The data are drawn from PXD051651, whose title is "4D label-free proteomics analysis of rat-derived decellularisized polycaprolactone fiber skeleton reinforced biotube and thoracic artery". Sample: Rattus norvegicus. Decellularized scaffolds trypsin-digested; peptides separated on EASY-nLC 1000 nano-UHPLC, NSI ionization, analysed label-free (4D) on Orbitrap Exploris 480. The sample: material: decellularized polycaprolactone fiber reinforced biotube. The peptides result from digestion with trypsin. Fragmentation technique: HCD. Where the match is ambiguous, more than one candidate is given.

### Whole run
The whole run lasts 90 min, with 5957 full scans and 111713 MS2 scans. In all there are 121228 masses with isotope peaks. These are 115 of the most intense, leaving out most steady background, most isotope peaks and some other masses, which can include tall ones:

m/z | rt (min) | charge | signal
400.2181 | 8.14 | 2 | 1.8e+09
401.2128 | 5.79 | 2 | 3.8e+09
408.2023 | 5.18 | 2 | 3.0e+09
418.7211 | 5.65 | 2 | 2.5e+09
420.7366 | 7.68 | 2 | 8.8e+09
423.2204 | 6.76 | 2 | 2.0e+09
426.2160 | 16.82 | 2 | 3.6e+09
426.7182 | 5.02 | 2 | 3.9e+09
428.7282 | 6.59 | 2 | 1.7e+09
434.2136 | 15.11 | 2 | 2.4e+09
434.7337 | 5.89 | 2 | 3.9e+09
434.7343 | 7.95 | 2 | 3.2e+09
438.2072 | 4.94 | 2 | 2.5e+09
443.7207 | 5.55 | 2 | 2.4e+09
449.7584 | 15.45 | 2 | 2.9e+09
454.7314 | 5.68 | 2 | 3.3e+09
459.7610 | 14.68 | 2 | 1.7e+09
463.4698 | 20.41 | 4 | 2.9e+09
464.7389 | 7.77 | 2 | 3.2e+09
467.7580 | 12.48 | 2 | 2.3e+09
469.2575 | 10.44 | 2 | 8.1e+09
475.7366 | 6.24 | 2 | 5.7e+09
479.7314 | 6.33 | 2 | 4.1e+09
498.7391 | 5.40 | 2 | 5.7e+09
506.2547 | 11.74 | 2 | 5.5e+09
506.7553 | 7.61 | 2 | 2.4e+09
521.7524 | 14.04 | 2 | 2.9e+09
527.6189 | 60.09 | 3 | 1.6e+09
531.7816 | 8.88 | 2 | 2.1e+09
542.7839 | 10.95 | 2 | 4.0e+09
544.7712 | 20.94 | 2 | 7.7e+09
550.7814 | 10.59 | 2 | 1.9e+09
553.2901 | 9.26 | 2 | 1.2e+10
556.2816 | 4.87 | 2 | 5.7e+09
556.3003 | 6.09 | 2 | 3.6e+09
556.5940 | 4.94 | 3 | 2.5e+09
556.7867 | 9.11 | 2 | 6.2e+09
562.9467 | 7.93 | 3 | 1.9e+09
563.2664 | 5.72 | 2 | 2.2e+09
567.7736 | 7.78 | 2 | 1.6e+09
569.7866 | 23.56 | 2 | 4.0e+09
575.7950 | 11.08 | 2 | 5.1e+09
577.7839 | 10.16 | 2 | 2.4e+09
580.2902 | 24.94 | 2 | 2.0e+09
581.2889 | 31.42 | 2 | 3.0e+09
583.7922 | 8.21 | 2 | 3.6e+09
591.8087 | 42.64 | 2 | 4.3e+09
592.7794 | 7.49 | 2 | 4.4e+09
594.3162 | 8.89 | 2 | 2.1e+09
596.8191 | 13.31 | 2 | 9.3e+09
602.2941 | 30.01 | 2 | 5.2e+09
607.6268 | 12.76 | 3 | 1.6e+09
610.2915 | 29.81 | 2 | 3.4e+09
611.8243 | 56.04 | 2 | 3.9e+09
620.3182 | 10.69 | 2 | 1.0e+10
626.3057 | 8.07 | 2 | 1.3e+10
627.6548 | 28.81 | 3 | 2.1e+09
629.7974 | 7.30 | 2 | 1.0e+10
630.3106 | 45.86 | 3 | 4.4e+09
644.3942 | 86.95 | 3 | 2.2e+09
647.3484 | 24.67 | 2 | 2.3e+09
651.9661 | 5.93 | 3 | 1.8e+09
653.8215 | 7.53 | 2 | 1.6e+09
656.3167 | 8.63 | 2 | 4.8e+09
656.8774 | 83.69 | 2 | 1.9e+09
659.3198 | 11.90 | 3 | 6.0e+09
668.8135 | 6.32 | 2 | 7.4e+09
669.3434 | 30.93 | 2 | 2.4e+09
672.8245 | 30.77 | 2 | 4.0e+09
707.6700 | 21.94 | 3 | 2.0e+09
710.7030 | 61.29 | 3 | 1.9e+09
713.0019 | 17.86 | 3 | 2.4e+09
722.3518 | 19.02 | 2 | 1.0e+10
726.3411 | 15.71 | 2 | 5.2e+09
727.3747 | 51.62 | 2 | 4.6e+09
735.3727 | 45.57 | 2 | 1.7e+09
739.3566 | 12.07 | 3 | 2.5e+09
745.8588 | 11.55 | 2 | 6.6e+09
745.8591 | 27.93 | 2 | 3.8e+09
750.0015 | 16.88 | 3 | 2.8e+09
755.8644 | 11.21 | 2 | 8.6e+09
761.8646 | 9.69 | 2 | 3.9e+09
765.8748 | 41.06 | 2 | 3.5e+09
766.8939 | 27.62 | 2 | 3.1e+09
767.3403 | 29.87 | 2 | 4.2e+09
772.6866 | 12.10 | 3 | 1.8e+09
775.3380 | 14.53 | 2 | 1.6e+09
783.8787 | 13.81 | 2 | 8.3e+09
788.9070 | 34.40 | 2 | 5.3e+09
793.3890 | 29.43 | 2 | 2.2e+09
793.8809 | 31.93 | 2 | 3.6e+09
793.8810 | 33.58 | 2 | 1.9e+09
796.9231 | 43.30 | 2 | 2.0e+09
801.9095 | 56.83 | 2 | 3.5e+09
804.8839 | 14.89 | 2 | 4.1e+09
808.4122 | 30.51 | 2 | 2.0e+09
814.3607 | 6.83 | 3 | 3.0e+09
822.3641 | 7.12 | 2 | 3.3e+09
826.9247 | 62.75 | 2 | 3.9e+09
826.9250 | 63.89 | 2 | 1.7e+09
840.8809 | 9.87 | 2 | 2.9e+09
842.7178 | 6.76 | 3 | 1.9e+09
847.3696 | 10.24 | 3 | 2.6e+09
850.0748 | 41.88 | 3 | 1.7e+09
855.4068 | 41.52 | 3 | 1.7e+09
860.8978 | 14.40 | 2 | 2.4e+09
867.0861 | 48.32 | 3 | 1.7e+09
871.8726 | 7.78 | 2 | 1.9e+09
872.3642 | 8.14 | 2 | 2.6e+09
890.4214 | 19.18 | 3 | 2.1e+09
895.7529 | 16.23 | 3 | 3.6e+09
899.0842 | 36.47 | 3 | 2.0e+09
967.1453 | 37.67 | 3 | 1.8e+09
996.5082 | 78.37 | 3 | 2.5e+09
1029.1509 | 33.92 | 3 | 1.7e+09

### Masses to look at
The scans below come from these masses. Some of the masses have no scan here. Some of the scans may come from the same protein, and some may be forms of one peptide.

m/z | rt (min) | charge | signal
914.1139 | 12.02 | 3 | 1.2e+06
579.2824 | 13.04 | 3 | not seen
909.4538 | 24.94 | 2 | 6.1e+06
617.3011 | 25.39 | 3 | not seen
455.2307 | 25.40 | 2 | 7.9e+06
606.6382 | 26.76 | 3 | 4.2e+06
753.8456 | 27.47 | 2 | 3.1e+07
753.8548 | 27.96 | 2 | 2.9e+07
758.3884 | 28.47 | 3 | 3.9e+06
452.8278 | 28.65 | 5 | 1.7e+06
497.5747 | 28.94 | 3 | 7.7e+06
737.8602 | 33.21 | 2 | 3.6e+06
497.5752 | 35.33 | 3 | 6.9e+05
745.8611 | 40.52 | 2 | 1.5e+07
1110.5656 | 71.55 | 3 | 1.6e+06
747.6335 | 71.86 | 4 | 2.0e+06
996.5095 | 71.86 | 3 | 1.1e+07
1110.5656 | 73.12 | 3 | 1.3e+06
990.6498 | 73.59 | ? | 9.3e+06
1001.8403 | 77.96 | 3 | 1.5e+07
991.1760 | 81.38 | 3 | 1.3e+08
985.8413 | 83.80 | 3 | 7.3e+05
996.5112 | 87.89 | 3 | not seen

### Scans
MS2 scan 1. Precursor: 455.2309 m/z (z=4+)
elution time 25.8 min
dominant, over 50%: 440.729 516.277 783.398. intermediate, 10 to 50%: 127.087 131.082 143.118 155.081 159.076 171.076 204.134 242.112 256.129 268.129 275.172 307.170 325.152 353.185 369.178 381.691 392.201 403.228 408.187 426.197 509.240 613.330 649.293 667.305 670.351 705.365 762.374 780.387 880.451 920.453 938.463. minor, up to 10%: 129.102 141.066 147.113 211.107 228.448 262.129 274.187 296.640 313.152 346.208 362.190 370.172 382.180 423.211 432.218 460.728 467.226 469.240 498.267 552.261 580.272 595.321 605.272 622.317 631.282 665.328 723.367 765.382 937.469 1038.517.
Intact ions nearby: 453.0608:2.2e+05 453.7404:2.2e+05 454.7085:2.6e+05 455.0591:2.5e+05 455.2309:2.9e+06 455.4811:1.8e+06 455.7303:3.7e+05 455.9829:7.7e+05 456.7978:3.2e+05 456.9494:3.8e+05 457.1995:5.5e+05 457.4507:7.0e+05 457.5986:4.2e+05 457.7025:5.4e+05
Annotation:
y1 +K	147.113
y2 +G	204.134
y3 +A	275.172
y4 +A	346.208
y5 +G	403.228
y6 +P(ox)	516.277
y7 +P	613.330
y7(2+)	307.170
y8 +G	670.351
y9 +P(ox)	783.398
y9(2+)	392.201
y10 +P	880.451
y10(2+)	440.729
y11 +G	937.469
y11(2+)	469.240
y12 +T	1038.517
b2 +TG	159.076
b3 +P	256.129
b4 +P(ox)	369.178
b5 +G	426.197
b8 +PSG	667.305
b9 +I	780.387
b11 +TG	938.463
y1-18	129.102
y10-17(2+)	432.218
y11-17(2+)	460.728
b2-18	141.066
b5-18	408.187
b8-18	649.293
b9-18	762.374
b11-18	920.453
a2	131.082
int GP-28	127.087
int GP	155.081
int P(ox)G	171.076
int PP(ox)	211.107
int GPS	242.112
int GPP(ox)	268.129
int P(ox)GAA	313.152
int GPP(ox)G	325.152
int P(ox)GAAG	370.172
int PP(ox)GAAG	467.226
Interpretation: TGPP(ox)GPSGITGPP(ox)GPP(ox)GAAGK
P(correct): 0.70
Close rivals: anything else, 0.30
From: Collagen alpha-2(I) chain (Col1a2, P02466), if the peptide is right

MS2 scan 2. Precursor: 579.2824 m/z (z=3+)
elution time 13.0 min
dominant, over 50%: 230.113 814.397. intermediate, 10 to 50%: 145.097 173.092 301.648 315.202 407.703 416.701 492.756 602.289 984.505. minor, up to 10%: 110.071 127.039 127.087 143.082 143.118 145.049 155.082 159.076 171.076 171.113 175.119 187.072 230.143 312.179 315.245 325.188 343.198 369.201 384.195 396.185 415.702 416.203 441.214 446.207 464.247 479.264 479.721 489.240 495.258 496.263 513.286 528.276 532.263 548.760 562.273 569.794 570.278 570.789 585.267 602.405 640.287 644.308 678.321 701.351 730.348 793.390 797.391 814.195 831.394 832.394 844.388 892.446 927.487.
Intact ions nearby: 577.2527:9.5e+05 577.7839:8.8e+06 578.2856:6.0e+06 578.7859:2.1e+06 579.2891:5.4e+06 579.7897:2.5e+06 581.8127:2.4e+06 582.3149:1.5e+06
Annotation:
y1 +R	175.119
y5	489.240
y6 +P(ox)	602.289
y6(2+)	301.648
y8 +GA	730.348
y9 +N	844.388
b2 +GP	155.082
b5 +P(ox)GA	396.185
b6 +V	495.258
b10	793.390
b11 +V	892.446
y6-17	585.267
y19-17(2+)	831.394
a2	127.087
Interpretation: GPP(ox)GAVGSPGVNGAP(ox)GEAGR
P(correct): 0.30
Close rivals: GP(ox)PGAVGSPGVNGAP(ox)GEAGR, 0.05; anything else, 0.65
Too few site-determining ions to place the modification firmly.
From: Collagen alpha-2(I) chain (Col1a2, P02466), if the peptide is right

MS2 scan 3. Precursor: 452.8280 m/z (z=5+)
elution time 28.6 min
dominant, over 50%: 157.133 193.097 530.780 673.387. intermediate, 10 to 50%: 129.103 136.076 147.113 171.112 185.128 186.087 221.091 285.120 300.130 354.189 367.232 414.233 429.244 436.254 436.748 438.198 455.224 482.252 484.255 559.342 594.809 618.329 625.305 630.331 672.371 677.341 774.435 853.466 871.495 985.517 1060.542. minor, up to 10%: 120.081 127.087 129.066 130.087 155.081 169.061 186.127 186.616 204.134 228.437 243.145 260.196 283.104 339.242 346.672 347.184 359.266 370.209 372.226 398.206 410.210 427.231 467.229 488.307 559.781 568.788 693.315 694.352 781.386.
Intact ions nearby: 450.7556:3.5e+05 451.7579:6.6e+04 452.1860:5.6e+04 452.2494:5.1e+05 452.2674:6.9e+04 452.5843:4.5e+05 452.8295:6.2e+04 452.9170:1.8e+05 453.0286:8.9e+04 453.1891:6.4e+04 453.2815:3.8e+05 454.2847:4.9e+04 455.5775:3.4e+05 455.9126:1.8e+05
Annotation:
y1 +K	147.113
y2 +G	204.134
y4 +PA	372.226
y4(2+)	186.616
y5 +G	429.244
y8 +GSV	672.371
y11(2+) +GPH	482.252
y12 +P	1060.542
y12(2+)	530.780
y12(3+)	354.189
y14(2+) +GA	594.809
y15(2+) +A	630.331
y17(2+) +GA	694.352
b2 +GY	221.091
y1-18	129.103
y1-17	130.087
a2	193.097
int P(ox)GN	285.120
int P(ox)GNI	398.206
int P(ox)GNIG	455.224
Imm-Y	136.076
Interpretation: GYP(ox)GNIGPTGAAGAPGPHGSVGPAGK
P(correct): 0.35
Close rivals: anything else, 0.65
From: Collagen alpha-2(I) chain (Col1a2, P02466), if the peptide is right

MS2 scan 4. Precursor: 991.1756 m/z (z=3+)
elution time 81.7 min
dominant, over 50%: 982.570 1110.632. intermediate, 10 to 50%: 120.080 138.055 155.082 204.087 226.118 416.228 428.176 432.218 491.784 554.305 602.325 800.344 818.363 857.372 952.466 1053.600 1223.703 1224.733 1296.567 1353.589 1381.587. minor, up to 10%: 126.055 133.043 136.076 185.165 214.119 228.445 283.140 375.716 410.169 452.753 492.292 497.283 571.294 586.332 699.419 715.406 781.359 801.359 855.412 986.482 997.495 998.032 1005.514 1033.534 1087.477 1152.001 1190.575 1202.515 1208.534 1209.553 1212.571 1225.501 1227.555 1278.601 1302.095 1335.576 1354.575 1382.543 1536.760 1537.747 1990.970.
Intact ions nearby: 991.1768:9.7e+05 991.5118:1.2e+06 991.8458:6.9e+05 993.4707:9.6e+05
Annotation:
y4	432.218
y6 +GL	602.325
y7 +L	715.406
y10 +PGI	982.570
y10(2+)	491.784
y11 +A	1053.600
y12 +G	1110.632
y13 +L	1223.703
b2 +GP	155.082
b5 +SGE	428.176
b9	800.344
b10 +G	857.372
b15	1296.567
b16 +G	1353.589
b5-18	410.169
b16-18	1335.576
a3	214.119
int PQ	226.118
int GPQ	283.140
Interpretation: GPSGEP(ox)GTTGPP(ox)GTAGPQGLLGAPGILGLP(ox)GSR
P(correct): 0.35
Close rivals: anything else, 0.65
From: Collagen alpha-2(I) chain (Col1a2, P02466), if the peptide is right

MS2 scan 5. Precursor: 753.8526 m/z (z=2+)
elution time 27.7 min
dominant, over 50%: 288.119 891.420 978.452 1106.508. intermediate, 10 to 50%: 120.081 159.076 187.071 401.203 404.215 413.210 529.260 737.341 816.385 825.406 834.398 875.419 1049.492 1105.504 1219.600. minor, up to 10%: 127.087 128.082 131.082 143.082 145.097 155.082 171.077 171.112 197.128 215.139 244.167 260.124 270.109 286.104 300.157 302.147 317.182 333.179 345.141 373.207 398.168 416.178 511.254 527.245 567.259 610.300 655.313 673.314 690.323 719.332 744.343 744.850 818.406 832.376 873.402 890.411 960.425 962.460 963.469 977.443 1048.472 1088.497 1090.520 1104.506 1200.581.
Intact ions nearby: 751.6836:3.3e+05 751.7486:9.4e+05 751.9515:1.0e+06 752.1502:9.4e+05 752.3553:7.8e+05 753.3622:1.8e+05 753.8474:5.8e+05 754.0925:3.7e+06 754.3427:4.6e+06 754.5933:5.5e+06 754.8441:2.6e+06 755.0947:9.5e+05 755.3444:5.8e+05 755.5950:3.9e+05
Annotation: none made
Interpretation: no confident match

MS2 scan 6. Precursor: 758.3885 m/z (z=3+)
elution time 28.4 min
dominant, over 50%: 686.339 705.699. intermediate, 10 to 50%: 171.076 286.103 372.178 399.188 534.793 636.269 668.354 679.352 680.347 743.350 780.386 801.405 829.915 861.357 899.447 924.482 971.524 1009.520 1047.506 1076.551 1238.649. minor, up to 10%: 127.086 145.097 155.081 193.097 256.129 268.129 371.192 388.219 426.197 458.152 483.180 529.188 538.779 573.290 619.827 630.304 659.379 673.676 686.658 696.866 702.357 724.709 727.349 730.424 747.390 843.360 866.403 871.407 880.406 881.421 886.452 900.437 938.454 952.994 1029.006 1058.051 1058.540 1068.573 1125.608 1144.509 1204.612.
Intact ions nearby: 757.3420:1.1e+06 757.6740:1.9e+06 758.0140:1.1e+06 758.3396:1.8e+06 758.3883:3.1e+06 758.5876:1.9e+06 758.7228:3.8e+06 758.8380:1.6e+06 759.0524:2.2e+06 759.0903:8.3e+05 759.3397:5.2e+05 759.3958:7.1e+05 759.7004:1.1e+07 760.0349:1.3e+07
Annotation:
y6	659.379
y7 +A	730.424
y10 +P(ox)GA	971.524
y11 +P	1068.573
y11(2+)	534.793
y12 +G	1125.608
y13 +P(ox)	1238.649
y13(2+)	619.827
y14(2+) +P	668.354
y15(2+) +G	696.866
y16(2+) +T	747.390
y20(2+)	924.482
y21(2+) +G	952.994
y22(2+) +P(ox)	1009.520
y23(2+) +P	1058.051
y23(3+)	705.699
y24(3+) +G	724.709
b3 +TGP	256.129
b5 +P(ox)G	426.197
b9	780.386
b10 +T	881.421
b11 +G	938.454
b21(2+)	900.437
int GPP(ox)	268.129
Interpretation: TGPP(ox)GPSGITGPP(ox)GPP(ox)GAAGKEGIR
P(correct): 0.75
Close rivals: anything else, 0.25
From: Collagen alpha-2(I) chain (Col1a2, P02466), if the peptide is right

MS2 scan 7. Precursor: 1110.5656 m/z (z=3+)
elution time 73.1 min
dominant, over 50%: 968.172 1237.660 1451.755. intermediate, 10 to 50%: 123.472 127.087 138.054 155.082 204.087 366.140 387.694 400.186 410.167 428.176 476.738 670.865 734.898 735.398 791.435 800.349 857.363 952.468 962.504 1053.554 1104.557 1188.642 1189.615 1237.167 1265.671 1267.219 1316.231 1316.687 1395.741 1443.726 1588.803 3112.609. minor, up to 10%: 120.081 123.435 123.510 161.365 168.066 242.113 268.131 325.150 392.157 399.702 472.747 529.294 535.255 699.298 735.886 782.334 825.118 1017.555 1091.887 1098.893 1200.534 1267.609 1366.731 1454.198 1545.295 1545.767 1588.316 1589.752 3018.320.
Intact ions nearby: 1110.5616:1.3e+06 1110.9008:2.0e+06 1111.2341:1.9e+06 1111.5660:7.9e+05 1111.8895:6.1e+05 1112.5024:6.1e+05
Annotation:
y7(2+)	387.694
y9(2+) +GL	472.747
y10(2+) +L	529.294
y13(2+) +P(ox)GI	670.865
y15(2+) +GA	734.898
y16(2+) +L	791.435
y21(2+)	1017.555
y25(2+)	1188.642
y26(2+) +P	1237.167
y27(2+) +G	1265.671
y29(2+) +TT	1366.731
y31(2+) +P(ox)G	1451.755
y34(2+) +SGE	1588.316
b2 +GP	155.082
b3 +S	242.113
b5 +GE	428.176
b8 +P(ox)GT	699.298
b9 +T	800.349
b10 +G	857.363
b5-18	410.167
b9-18	782.334
a2	127.087
a5	400.186
parent-18(3+)	1104.557
int GPP(ox)	268.131
int GPP(ox)G	325.150
y15(2+) iso1	735.398
y26(2+) iso1	1237.660
Interpretation: GPSGEP(ox)GTTGPP(ox)GTAGPQGLLGAP(ox)GILGLP(ox)GSRGER
P(correct): 0.40
Close rivals: anything else, 0.60
From: Collagen alpha-2(I) chain (Col1a2, P02466), if the peptide is right

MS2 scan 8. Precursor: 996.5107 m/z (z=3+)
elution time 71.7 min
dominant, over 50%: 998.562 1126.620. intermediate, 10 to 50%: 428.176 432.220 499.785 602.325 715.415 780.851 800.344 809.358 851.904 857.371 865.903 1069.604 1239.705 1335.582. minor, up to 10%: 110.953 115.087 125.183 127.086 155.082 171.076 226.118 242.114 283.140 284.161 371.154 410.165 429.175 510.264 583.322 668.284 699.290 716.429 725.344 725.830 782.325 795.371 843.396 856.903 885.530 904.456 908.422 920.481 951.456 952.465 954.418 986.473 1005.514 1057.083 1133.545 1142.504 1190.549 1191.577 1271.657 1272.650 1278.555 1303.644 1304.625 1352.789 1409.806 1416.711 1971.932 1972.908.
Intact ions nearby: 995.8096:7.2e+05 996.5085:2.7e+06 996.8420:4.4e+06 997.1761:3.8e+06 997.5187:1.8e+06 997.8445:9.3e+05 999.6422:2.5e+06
Annotation:
y4	432.220
y6 +GL	602.325
y7 +L	715.415
y10 +P(ox)GI	998.562
y10(2+)	499.785
y11 +A	1069.604
y12 +G	1126.620
y13 +L	1239.705
y14 +L	1352.789
y15 +G	1409.806
b2 +GP	155.082
b3 +S	242.114
b5 +GE	428.176
b8 +P(ox)GT	699.290
b9 +T	800.344
b10 +G	857.371
b11 +P	954.418
y23-18(2+)	1057.083
y28-18(2+)	1271.657
b5-18	410.165
b9-18	782.325
b15-18	1278.555
b16-18	1335.582
b23-18	1971.932
b23-17	1972.908
a2	127.086
int P(ox)G	171.076
int PQ	226.118
int GPQ	283.140
int P(ox)GI	284.161
int PSGE	371.154
Interpretation: GPSGEP(ox)GTTGPP(ox)GTAGPQGLLGAP(ox)GILGLP(ox)GSR
P(correct): 0.70
Close rivals: anything else, 0.30
From: Collagen alpha-2(I) chain (Col1a2, P02466), if the peptide is right

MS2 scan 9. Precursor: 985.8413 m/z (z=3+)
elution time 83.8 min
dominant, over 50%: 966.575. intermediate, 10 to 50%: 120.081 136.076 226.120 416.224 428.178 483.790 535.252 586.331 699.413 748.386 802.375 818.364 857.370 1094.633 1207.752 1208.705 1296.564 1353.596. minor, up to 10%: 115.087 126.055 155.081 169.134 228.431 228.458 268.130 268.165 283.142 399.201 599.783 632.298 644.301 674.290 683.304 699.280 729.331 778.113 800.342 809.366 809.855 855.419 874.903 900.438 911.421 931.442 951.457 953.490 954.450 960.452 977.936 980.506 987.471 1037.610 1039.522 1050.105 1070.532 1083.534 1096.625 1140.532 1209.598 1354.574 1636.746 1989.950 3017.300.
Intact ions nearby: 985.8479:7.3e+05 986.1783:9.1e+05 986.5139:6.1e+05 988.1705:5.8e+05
Annotation:
y4	416.224
y6 +GL	586.331
y7 +L	699.413
y10 +PGI	966.575
y10(2+)	483.790
y11 +A	1037.610
y12 +G	1094.633
b2 +GP	155.081
b5 +SGE	428.178
b9	800.342
b10 +G	857.370
b15	1296.564
b16 +G	1353.596
b23	1989.950
y4-17	399.201
int PQ	226.120
int GPP(ox)	268.130
int PGI	268.165
int GPQ	283.142
Interpretation: GPSGEP(ox)GTTGPP(ox)GTAGPQGLLGAPGILGLPGSR
P(correct): 0.35
Close rivals: anything else, 0.65
From: Collagen alpha-2(I) chain (Col1a2, P02466), if the peptide is right

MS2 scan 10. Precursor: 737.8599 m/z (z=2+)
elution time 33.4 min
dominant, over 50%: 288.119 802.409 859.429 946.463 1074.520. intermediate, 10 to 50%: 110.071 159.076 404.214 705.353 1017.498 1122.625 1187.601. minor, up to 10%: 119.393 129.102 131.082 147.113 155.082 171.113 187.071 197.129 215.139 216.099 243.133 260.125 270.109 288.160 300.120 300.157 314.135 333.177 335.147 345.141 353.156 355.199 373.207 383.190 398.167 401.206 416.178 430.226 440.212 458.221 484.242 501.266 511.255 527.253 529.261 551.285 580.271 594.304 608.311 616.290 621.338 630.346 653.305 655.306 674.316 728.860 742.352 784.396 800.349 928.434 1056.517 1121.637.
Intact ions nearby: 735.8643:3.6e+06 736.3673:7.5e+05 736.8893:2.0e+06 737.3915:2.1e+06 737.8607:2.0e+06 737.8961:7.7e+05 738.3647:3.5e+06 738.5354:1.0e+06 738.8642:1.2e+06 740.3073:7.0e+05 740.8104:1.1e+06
Annotation:
y1 +K	147.113
y3 +GE	333.177
y4 +A	404.214
y5 +F	551.285
y6 +G	608.311
y7 +P	705.353
y8 +P	802.409
y9 +G	859.429
y10 +S	946.463
y11 +A	1017.498
y12 +G	1074.520
y13 +I	1187.601
y13(2+)	594.304
b2 +TG	159.076
b3 +E	288.119
b4 +I	401.206
b5 +G	458.221
b6 +A	529.261
b7 +S	616.290
y1-18	129.102
y8-18	784.396
y12-18	1056.517
b3-18	270.109
b4-18	383.190
b5-18	440.212
b6-18	511.255
b8-18	655.306
a2	131.082
a3	260.125
a4	373.207
a6	501.266
parent-18(2+)	728.860
int GP	155.082
int IG	171.113
int GE	187.071
int EI-28	215.139
int GAS	216.099
int EI	243.133
int GEI	300.157
Interpretation: TGEIGASGPPGFAGEK
P(correct): 0.99
Close rivals: nothing close
From: Collagen alpha-2(I) chain (Col1a2, P02466)

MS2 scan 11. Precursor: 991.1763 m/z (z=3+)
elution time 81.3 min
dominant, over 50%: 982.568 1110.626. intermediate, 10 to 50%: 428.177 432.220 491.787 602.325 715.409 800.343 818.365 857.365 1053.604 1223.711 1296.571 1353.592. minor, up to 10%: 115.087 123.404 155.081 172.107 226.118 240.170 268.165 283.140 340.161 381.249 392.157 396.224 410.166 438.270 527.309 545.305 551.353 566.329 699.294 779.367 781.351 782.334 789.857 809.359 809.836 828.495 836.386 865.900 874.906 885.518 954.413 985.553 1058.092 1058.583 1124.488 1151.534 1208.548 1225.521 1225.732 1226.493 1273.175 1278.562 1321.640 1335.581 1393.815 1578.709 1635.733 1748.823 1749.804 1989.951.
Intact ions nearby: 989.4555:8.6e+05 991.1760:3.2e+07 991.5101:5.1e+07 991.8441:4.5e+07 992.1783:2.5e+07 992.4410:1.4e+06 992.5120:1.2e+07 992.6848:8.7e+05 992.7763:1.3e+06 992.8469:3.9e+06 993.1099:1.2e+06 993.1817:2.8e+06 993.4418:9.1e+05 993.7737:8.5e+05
Annotation:
y4	432.220
y5 +L	545.305
y6 +G	602.325
y7 +L	715.409
y8 +I	828.495
y9 +G	885.518
y10 +P	982.568
y10(2+)	491.787
y11 +A	1053.604
y11(2+)	527.309
y12 +G	1110.626
y13 +L	1223.711
y15 +GL	1393.815
b2 +GP	155.081
b5 +SGE	428.177
b8 +P(ox)GT	699.294
b9 +T	800.343
b10 +G	857.365
b11 +P	954.413
b13 +P(ox)G	1124.488
b15 +TA	1296.571
b16 +G	1353.592
b18 +PQ	1578.709
b19 +G	1635.733
b20 +L	1748.823
b23 +LGA	1989.951
b5-18	410.166
b9-18	782.334
b15-18	1278.562
b16-18	1335.581
int PQ	226.118
int PGI	268.165
int GPQ	283.140
int GPQG	340.161
int PGIL	381.249
int PQGL	396.224
int PGILG	438.270
int PGILGL	551.353
int PQGLLG	566.329
Interpretation: GPSGEP(ox)GTTGPP(ox)GTAGPQGLLGAPGILGLP(ox)GSR
P(correct): 0.70
Close rivals: anything else, 0.30
From: Collagen alpha-2(I) chain (Col1a2, P02466), if the peptide is right

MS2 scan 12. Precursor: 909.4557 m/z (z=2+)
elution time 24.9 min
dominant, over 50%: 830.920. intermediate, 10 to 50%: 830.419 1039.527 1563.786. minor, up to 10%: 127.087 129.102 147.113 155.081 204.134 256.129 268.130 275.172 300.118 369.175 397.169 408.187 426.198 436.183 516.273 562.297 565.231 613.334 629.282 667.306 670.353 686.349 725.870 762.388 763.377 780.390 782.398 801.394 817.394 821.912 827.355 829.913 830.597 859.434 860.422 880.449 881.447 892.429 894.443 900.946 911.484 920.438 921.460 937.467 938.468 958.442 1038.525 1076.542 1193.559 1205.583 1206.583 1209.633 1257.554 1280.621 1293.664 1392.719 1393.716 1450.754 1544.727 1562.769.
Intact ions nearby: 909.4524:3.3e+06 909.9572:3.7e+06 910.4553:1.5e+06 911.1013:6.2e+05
Annotation:
y1 +K	147.113
y2 +G	204.134
y3 +A	275.172
y6 +P(ox)GA	516.273
y7 +P	613.334
y8 +G	670.353
y10 +PP(ox)	880.449
y11 +G	937.467
y12 +T	1038.525
y16	1392.719
y18 +P(ox)G	1562.769
y19(2+) +P	830.419
b3 +TGP	256.129
b4 +P(ox)	369.175
b5 +G	426.198
b8 +PSG	667.306
b9 +I	780.390
b10 +T	881.447
b11 +G	938.468
b14 +PP(ox)G	1205.583
y1-18	129.102
y19-17(2+)	821.912
b5-18	408.187
b9-18	762.388
b11-18	920.438
parent-17(2+)	900.946
int GPP(ox)	268.130
b14 iso1	1206.583
Interpretation: TGPP(ox)GPSGITGPP(ox)GPP(ox)GAAGK
P(correct): 0.70
Close rivals: anything else, 0.30
From: Collagen alpha-2(I) chain (Col1a2, P02466), if the peptide is right

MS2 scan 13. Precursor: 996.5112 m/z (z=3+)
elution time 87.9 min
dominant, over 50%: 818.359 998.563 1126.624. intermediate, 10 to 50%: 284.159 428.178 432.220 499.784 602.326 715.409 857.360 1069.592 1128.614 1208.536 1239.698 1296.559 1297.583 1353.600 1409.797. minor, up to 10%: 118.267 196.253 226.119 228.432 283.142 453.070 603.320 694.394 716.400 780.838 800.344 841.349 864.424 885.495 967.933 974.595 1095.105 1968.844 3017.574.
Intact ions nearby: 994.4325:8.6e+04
Annotation:
y4	432.220
y6 +GL	602.326
y7 +L	715.409
y10 +P(ox)GI	998.563
y10(2+)	499.784
y11 +A	1069.592
y12 +G	1126.624
y13 +L	1239.698
y15 +GL	1409.797
b5	428.178
b9	800.344
b10 +G	857.360
b15	1296.559
b16 +G	1353.600
int PQ	226.119
int GPQ	283.142
int P(ox)GI	284.159
Interpretation: GPSGEP(ox)GTTGPP(ox)GTAGPQGLLGAP(ox)GILGLP(ox)GSR
P(correct): 0.35
Close rivals: anything else, 0.65
From: Collagen alpha-2(I) chain (Col1a2, P02466), if the peptide is right

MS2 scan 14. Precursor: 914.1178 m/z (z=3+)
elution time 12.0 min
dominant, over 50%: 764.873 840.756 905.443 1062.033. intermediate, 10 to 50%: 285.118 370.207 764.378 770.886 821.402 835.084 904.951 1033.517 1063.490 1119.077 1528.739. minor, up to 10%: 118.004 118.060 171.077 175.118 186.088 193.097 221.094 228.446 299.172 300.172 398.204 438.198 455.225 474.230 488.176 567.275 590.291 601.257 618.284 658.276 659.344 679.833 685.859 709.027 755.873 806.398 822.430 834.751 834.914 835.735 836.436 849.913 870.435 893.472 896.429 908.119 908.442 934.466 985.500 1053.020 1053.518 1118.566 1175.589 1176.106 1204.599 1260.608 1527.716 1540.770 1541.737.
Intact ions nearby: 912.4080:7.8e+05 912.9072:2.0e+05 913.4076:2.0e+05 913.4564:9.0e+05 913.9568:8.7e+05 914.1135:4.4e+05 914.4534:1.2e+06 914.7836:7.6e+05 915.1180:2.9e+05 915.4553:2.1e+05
Annotation:
y1 +R	175.118
y7(2+)	370.207
y8 +P	836.436
y9 +G	893.472
y14(2+)	685.859
y16 +P(ox)G	1540.770
y16(2+)	770.886
y17(2+) +A	806.398
y18(2+) +G	834.914
y19(2+) +A	870.435
y21(2+) +GA	934.466
y23(2+) +PT	1033.517
y24(2+) +G	1062.033
y25(2+) +I	1118.566
y26(2+) +N	1175.589
y28(2+) +P(ox)G	1260.608
y28(3+)	840.756
b2 +GY	221.094
b6	618.284
y24-18(2+)	1053.020
y24-17(2+)	1053.518
b5-17	488.176
b6-17	601.257
b7-17	658.276
a2	193.097
a6	590.291
parent-18(3+)	908.119
parent-17(3+)	908.442
int P(ox)GN	285.118
int P(ox)GNI	398.204
int P(ox)GNIG	455.225
y25(2+) iso1	1119.077
Interpretation: GYP(ox)GNIGPTGAAGAP(ox)GPHGSVGPAGKHGNR
P(correct): 0.70
Close rivals: anything else, 0.30
From: Collagen alpha-2(I) chain (Col1a2, P02466), if the peptide is right

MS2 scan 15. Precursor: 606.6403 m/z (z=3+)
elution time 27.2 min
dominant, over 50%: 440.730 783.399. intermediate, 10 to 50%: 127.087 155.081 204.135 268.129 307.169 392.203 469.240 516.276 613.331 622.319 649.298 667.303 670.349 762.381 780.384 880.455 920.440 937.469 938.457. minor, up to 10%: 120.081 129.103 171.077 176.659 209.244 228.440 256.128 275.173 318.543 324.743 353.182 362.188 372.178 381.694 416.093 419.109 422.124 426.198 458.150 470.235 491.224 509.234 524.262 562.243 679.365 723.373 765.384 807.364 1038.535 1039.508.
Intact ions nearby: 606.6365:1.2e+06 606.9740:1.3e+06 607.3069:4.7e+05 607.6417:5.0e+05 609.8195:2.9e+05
Annotation:
y2 +GK	204.135
y3 +A	275.173
y6 +P(ox)GA	516.276
y7 +P	613.331
y7(2+)	307.169
y8 +G	670.349
y9 +P(ox)	783.399
y9(2+)	392.203
y10 +P	880.455
y10(2+)	440.730
y11 +G	937.469
y11(2+)	469.240
y12 +T	1038.535
b3 +TGP	256.128
b5 +P(ox)G	426.198
b8 +PSG	667.303
b9 +I	780.384
b11 +TG	938.457
y1-18	129.103
b8-18	649.298
b9-18	762.381
b11-18	920.440
int GP-28	127.087
int GP	155.081
int P(ox)G	171.077
int GPP(ox)	268.129
int PP(ox)GPSG	509.234
Interpretation: TGPP(ox)GPSGITGPP(ox)GPP(ox)GAAGK
P(correct): 0.70
Close rivals: anything else, 0.30
From: Collagen alpha-2(I) chain (Col1a2, P02466), if the peptide is right

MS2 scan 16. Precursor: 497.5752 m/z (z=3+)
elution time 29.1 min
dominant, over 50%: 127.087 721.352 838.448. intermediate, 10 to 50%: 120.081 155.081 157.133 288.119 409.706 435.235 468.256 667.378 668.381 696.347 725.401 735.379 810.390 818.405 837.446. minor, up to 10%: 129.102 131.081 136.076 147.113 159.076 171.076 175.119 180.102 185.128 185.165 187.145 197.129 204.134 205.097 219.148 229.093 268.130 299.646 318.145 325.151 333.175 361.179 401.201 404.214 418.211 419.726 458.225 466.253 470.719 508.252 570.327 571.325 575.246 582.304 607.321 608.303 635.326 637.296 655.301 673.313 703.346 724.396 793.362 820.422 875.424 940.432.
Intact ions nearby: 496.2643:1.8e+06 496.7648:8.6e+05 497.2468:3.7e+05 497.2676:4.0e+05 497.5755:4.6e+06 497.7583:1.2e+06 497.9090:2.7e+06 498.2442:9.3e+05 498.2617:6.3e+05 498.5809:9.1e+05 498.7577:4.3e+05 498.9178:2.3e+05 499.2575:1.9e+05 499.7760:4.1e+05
Relative to scan 10, the neutral mass is about 16.00 Da heavier. Shared peaks include that scan's b2, b3, b4, b5, y1, y3, y4 and y6. Moved by the same mass: scan 10's y7 to 721.352, y8 to 818.405, y9 to 875.424.
Annotation:
y1 +K	147.113
y3 +GE	333.175
y4 +A	404.214
y6 +GF	608.303
y7 +P(ox)	721.352
y7(2+)	361.179
y8 +P	818.405
y8(2+)	409.706
y9 +G	875.424
b2 +TG	159.076
b3 +E	288.119
b4 +I	401.201
b5 +G	458.225
b8 +ASG	673.313
b11 +PP(ox)G	940.432
y1-18	129.102
y7-18	703.346
y11-18(2+)	508.252
b8-18	655.301
a2	131.081
int GPP(ox)	268.130
int P(ox)GF	318.145
int GPP(ox)G	325.151
int P(ox)GFAGE	575.246
Imm-F	120.081
Interpretation: TGEIGASGPP(ox)GFAGEK
P(correct): 0.90
Close rivals: nothing close
From: Collagen alpha-2(I) chain (Col1a2, P02466)

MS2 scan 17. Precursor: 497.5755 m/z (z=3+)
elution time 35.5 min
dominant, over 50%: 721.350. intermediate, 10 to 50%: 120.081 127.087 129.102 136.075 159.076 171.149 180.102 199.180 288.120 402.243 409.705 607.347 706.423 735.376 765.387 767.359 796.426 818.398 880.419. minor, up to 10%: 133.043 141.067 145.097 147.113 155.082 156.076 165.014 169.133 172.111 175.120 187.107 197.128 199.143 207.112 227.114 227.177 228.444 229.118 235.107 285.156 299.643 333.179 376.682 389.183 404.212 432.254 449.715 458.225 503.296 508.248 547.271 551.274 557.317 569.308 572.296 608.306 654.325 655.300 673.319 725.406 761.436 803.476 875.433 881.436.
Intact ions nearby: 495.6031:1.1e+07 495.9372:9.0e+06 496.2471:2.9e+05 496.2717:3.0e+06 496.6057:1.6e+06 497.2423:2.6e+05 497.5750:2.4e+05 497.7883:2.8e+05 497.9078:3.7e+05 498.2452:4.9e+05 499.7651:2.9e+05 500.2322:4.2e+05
Same precursor as scan 16, but 6 min later. Recurring here: scan 16's y1, y3, y4, y6, y7, y8, y8(2+) and y9.
Annotation:
y1 +K	147.113
y3 +GE	333.179
y4 +A	404.212
y5 +F	551.274
y6 +G	608.306
y7 +P(ox)	721.350
y8 +P	818.398
y8(2+)	409.705
y9 +G	875.433
b2 +TG	159.076
b3 +E	288.120
b5 +IG	458.225
b8 +ASG	673.319
y1-18	129.102
y11-18(2+)	508.248
b2-18	141.067
b8-18	655.300
int P(ox)GFA	389.183
Imm-F	120.081
Interpretation: TGEIGASGPP(ox)GFAGEK
P(correct): 0.90
Close rivals: nothing close
From: Collagen alpha-2(I) chain (Col1a2, P02466)

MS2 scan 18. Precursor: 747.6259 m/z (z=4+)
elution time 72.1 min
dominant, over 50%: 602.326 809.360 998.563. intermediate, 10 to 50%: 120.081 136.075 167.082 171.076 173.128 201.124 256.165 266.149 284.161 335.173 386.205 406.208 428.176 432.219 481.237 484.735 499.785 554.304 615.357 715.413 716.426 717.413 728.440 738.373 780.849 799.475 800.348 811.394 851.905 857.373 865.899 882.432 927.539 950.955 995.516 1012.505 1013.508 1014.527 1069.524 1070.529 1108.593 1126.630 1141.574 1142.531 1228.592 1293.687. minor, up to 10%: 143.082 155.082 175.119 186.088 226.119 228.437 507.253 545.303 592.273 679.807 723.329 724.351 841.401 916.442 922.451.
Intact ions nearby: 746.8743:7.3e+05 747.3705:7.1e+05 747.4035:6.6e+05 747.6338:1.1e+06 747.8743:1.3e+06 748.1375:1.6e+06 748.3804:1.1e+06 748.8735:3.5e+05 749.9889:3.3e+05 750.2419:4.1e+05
Annotation:
y1 +R	175.119
y4 +P(ox)GS	432.219
y5 +L	545.303
y6 +G	602.326
y7 +L	715.413
y10 +P(ox)GI	998.563
y10(2+)	499.785
y12 +GA	1126.630
b2 +GP	155.082
b5 +SGE	428.176
b9	800.348
b10 +G	857.373
y12-18	1108.593
int AGP	226.119
int P(ox)GI	284.161
Interpretation: GPSGEP(ox)GTTGPP(ox)GTAGPQGLLGAP(ox)GILGLP(ox)GSR
P(correct): 0.35
Close rivals: anything else, 0.65
From: Collagen alpha-2(I) chain (Col1a2, P02466), if the peptide is right

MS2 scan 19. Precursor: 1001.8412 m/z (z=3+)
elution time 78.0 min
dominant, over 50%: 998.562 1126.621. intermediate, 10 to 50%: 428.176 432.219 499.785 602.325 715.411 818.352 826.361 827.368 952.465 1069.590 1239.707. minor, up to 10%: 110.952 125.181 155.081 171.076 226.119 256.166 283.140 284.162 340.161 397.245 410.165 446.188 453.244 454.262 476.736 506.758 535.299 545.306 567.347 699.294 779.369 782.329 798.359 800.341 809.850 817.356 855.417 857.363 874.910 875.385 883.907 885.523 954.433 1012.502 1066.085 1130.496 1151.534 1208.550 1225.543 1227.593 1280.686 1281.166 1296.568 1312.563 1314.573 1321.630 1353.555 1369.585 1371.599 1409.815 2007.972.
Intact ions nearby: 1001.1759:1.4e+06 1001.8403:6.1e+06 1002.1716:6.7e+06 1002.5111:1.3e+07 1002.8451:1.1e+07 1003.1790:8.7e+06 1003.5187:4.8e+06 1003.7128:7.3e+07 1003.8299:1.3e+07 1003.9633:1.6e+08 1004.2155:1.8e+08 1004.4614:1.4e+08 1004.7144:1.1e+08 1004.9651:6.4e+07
Annotation:
y4	432.219
y5 +L	545.306
y6 +G	602.325
y7 +L	715.411
y10 +P(ox)GI	998.562
y10(2+)	499.785
y11 +A	1069.590
y11(2+)	535.299
y12 +G	1126.621
y13 +L	1239.707
y15 +GL	1409.815
b2 +GP	155.081
b5 +SGE	428.176
b8 +P(ox)GT	699.294
b9 +T	800.341
b10 +G	857.363
b15	1312.563
b16 +G	1369.585
b5-18	410.165
b9-18	782.329
int P(ox)G	171.076
int PQ	226.119
int GPQ	283.140
int P(ox)GI	284.162
int GPQG	340.161
int P(ox)GIL	397.245
int P(ox)GILGL	567.347
Interpretation: GPSGEP(ox)GTTGP(ox)P(ox)GTAGPQGLLGAP(ox)GILGLP(ox)GSR
P(correct): 0.30
Close rivals: GPSGEP(ox)GTTGPP(ox)GTAGP(ox)QGLLGAP(ox)GILGLP(ox)GSR, 0.10; anything else, 0.60
Too few site-determining ions to place the modification firmly.
From: Collagen alpha-2(I) chain (Col1a2, P02466), if the peptide is right

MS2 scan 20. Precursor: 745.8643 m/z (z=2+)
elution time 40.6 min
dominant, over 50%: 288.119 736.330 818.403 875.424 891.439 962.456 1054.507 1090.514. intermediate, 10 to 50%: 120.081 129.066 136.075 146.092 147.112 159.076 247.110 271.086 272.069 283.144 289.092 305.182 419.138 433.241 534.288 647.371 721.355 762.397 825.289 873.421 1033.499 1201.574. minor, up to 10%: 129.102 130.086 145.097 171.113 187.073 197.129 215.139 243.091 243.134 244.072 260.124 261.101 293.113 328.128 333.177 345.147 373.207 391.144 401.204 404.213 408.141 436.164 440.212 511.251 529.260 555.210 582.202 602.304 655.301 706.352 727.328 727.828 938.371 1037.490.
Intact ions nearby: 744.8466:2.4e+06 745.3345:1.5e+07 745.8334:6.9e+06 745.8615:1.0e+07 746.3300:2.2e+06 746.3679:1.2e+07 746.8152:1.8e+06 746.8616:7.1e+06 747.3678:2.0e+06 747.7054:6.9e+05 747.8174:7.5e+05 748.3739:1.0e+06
Annotation:
y1 +K	147.112
y3 +GE	333.177
y4 +A	404.213
y7 +P(ox)GF	721.355
y8 +P	818.403
y9 +G	875.424
y10 +S	962.456
y11 +A	1033.499
y12 +G	1090.514
y13(2+) +I	602.304
b2 +TG	159.076
b3 +E	288.119
b4 +I	401.204
b6 +GA	529.260
y1-18	129.102
y1-17	130.086
b5-18	440.212
b6-18	511.251
b8-18	655.301
a3	260.124
a4	373.207
int GA	129.066
int IG	171.113
int GE	187.073
int EI-28	215.139
int EI	243.134
Imm-F	120.081
Interpretation: TGEIGASGPP(ox)GFAGEK
P(correct): 0.35
Close rivals: anything else, 0.65
From: Collagen alpha-2(I) chain (Col1a2, P02466), if the peptide is right

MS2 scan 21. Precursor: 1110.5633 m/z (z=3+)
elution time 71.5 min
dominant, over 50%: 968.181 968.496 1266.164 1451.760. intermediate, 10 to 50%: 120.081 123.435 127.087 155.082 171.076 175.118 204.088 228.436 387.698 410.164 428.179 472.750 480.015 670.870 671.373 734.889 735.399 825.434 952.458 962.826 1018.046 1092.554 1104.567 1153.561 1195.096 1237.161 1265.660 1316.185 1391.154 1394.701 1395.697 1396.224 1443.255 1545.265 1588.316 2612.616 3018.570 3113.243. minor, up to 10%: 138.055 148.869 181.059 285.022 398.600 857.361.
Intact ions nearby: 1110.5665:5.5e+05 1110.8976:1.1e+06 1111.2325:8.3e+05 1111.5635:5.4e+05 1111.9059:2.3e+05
Annotation:
y1 +R	175.118
y7(2+)	387.698
y9(2+) +GL	472.750
y13(2+)	670.870
y15(2+) +GA	734.889
y26(2+)	1237.161
y27(2+) +G	1265.660
y28(2+) +T	1316.185
y31(2+) +P(ox)GT	1451.760
y34(2+) +SGE	1588.316
b2 +GP	155.082
b5 +SGE	428.179
b10	857.361
y31-17(2+)	1443.255
b5-18	410.164
a2	127.087
parent-18(3+)	1104.567
y13(2+) iso1	671.373
y27(2+) iso1	1266.164
Interpretation: GPSGEP(ox)GTTGPP(ox)GTAGPQGLLGAP(ox)GILGLP(ox)GSRGER
P(correct): 0.35
Close rivals: anything else, 0.65
From: Collagen alpha-2(I) chain (Col1a2, P02466), if the peptide is right

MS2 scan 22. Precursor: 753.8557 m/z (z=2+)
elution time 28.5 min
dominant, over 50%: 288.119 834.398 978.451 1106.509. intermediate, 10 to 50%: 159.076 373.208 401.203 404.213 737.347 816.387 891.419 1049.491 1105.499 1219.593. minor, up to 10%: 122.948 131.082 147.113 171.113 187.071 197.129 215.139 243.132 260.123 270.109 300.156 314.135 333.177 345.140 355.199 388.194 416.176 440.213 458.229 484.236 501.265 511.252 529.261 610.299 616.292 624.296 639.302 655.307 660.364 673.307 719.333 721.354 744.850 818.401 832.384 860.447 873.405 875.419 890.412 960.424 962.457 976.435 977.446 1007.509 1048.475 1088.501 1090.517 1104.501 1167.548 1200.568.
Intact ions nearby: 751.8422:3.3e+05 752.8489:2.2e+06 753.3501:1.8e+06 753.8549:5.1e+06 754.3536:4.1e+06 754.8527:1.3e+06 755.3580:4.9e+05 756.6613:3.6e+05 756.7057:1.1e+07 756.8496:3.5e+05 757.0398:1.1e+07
Annotation: none made
Interpretation: no peptide assigned

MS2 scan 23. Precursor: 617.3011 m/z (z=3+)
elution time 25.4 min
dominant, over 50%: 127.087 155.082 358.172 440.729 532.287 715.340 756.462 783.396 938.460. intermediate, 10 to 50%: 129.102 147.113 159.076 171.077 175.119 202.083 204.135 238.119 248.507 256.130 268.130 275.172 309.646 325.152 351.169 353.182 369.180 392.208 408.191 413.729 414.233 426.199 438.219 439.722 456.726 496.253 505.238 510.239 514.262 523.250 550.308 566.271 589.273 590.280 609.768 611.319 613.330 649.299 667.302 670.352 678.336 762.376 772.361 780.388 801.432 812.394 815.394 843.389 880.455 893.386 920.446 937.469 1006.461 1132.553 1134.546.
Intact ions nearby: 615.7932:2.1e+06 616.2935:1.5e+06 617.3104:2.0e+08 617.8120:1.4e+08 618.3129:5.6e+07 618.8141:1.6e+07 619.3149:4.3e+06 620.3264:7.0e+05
Annotation:
y1 +K	147.113
y2 +G	204.135
y3 +A	275.172
y10(2+)	456.726
b2 +TG	159.076
b3 +P	256.130
b4 +P(ox)	369.180
b5 +G	426.199
b6 +P	523.250
b8 +SG	667.302
b9 +I	780.388
b11 +TG	938.460
y1-18	129.102
b3-18	238.119
b4-18	351.169
b5-18	408.191
b6-18	505.238
b8-18	649.299
b9-18	762.376
b11-18	920.446
int GPP(ox)	268.130
int GPP(ox)G	325.152
Interpretation: TGPP(ox)GPSGITGP(ox)P(ox)GP(ox)P(ox)GAAGK
P(correct): 0.50
Close rivals: TGP(ox)P(ox)GP(ox)SGITGPP(ox)GPP(ox)GAAGK, 0.10; anything else, 0.40
Too few site-determining ions to place the modification firmly.
From: Collagen alpha-2(I) chain (Col1a2, P02466), if the peptide is right

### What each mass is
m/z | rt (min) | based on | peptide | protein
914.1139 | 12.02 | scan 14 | GYP(ox)GNIGPTGAAGAP(ox)GPHGSVGPAGKHGNR (uncertain) | Col1a2, if the peptide is right
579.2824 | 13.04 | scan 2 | GPP(ox)GAVGSPGVNGAP(ox)GEAGR (only a guess) | Col1a2, if the peptide is right
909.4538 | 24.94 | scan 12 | TGPP(ox)GPSGITGPP(ox)GPP(ox)GAAGK (uncertain) | Col1a2, if the peptide is right
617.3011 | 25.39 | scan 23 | TGPP(ox)GPSGITGP(ox)P(ox)GP(ox)P(ox)GAAGK (uncertain) | Col1a2, if the peptide is right
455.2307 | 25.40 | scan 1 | TGPP(ox)GPSGITGPP(ox)GPP(ox)GAAGK (uncertain) | Col1a2, if the peptide is right
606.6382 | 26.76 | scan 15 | TGPP(ox)GPSGITGPP(ox)GPP(ox)GAAGK (uncertain) | Col1a2, if the peptide is right
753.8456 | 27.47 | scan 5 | unknown | -
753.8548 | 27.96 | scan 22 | unknown | -
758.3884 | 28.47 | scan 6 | TGPP(ox)GPSGITGPP(ox)GPP(ox)GAAGKEGIR (uncertain) | Col1a2, if the peptide is right
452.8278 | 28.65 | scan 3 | GYP(ox)GNIGPTGAAGAPGPHGSVGPAGK (only a guess) | Col1a2, if the peptide is right
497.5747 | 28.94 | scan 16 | TGEIGASGPP(ox)GFAGEK | Col1a2
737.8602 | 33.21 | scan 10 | TGEIGASGPPGFAGEK | Col1a2
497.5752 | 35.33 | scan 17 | TGEIGASGPP(ox)GFAGEK | Col1a2
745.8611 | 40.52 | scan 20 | TGEIGASGPP(ox)GFAGEK (only a guess) | Col1a2, if the peptide is right
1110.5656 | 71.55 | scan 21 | GPSGEP(ox)GTTGPP(ox)GTAGPQGLLGAP(ox)GILGLP(ox)GSRGER (only a guess) | Col1a2, if the peptide is right
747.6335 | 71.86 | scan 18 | GPSGEP(ox)GTTGPP(ox)GTAGPQGLLGAP(ox)GILGLP(ox)GSR (only a guess) | Col1a2, if the peptide is right
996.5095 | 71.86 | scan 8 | GPSGEP(ox)GTTGPP(ox)GTAGPQGLLGAP(ox)GILGLP(ox)GSR (uncertain) | Col1a2, if the peptide is right
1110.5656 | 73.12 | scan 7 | GPSGEP(ox)GTTGPP(ox)GTAGPQGLLGAP(ox)GILGLP(ox)GSRGER (only a guess) | Col1a2, if the peptide is right
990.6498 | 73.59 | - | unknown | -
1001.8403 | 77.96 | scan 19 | GPSGEP(ox)GTTGP(ox)P(ox)GTAGPQGLLGAP(ox)GILGLP(ox)GSR (only a guess) | Col1a2, if the peptide is right
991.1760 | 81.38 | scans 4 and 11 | GPSGEP(ox)GTTGPP(ox)GTAGPQGLLGAPGILGLP(ox)GSR (uncertain) | Col1a2, if the peptide is right
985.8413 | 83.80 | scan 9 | GPSGEP(ox)GTTGPP(ox)GTAGPQGLLGAPGILGLPGSR (only a guess) | Col1a2, if the peptide is right
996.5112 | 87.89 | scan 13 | GPSGEP(ox)GTTGPP(ox)GTAGPQGLLGAP(ox)GILGLP(ox)GSR (only a guess) | Col1a2, if the peptide is right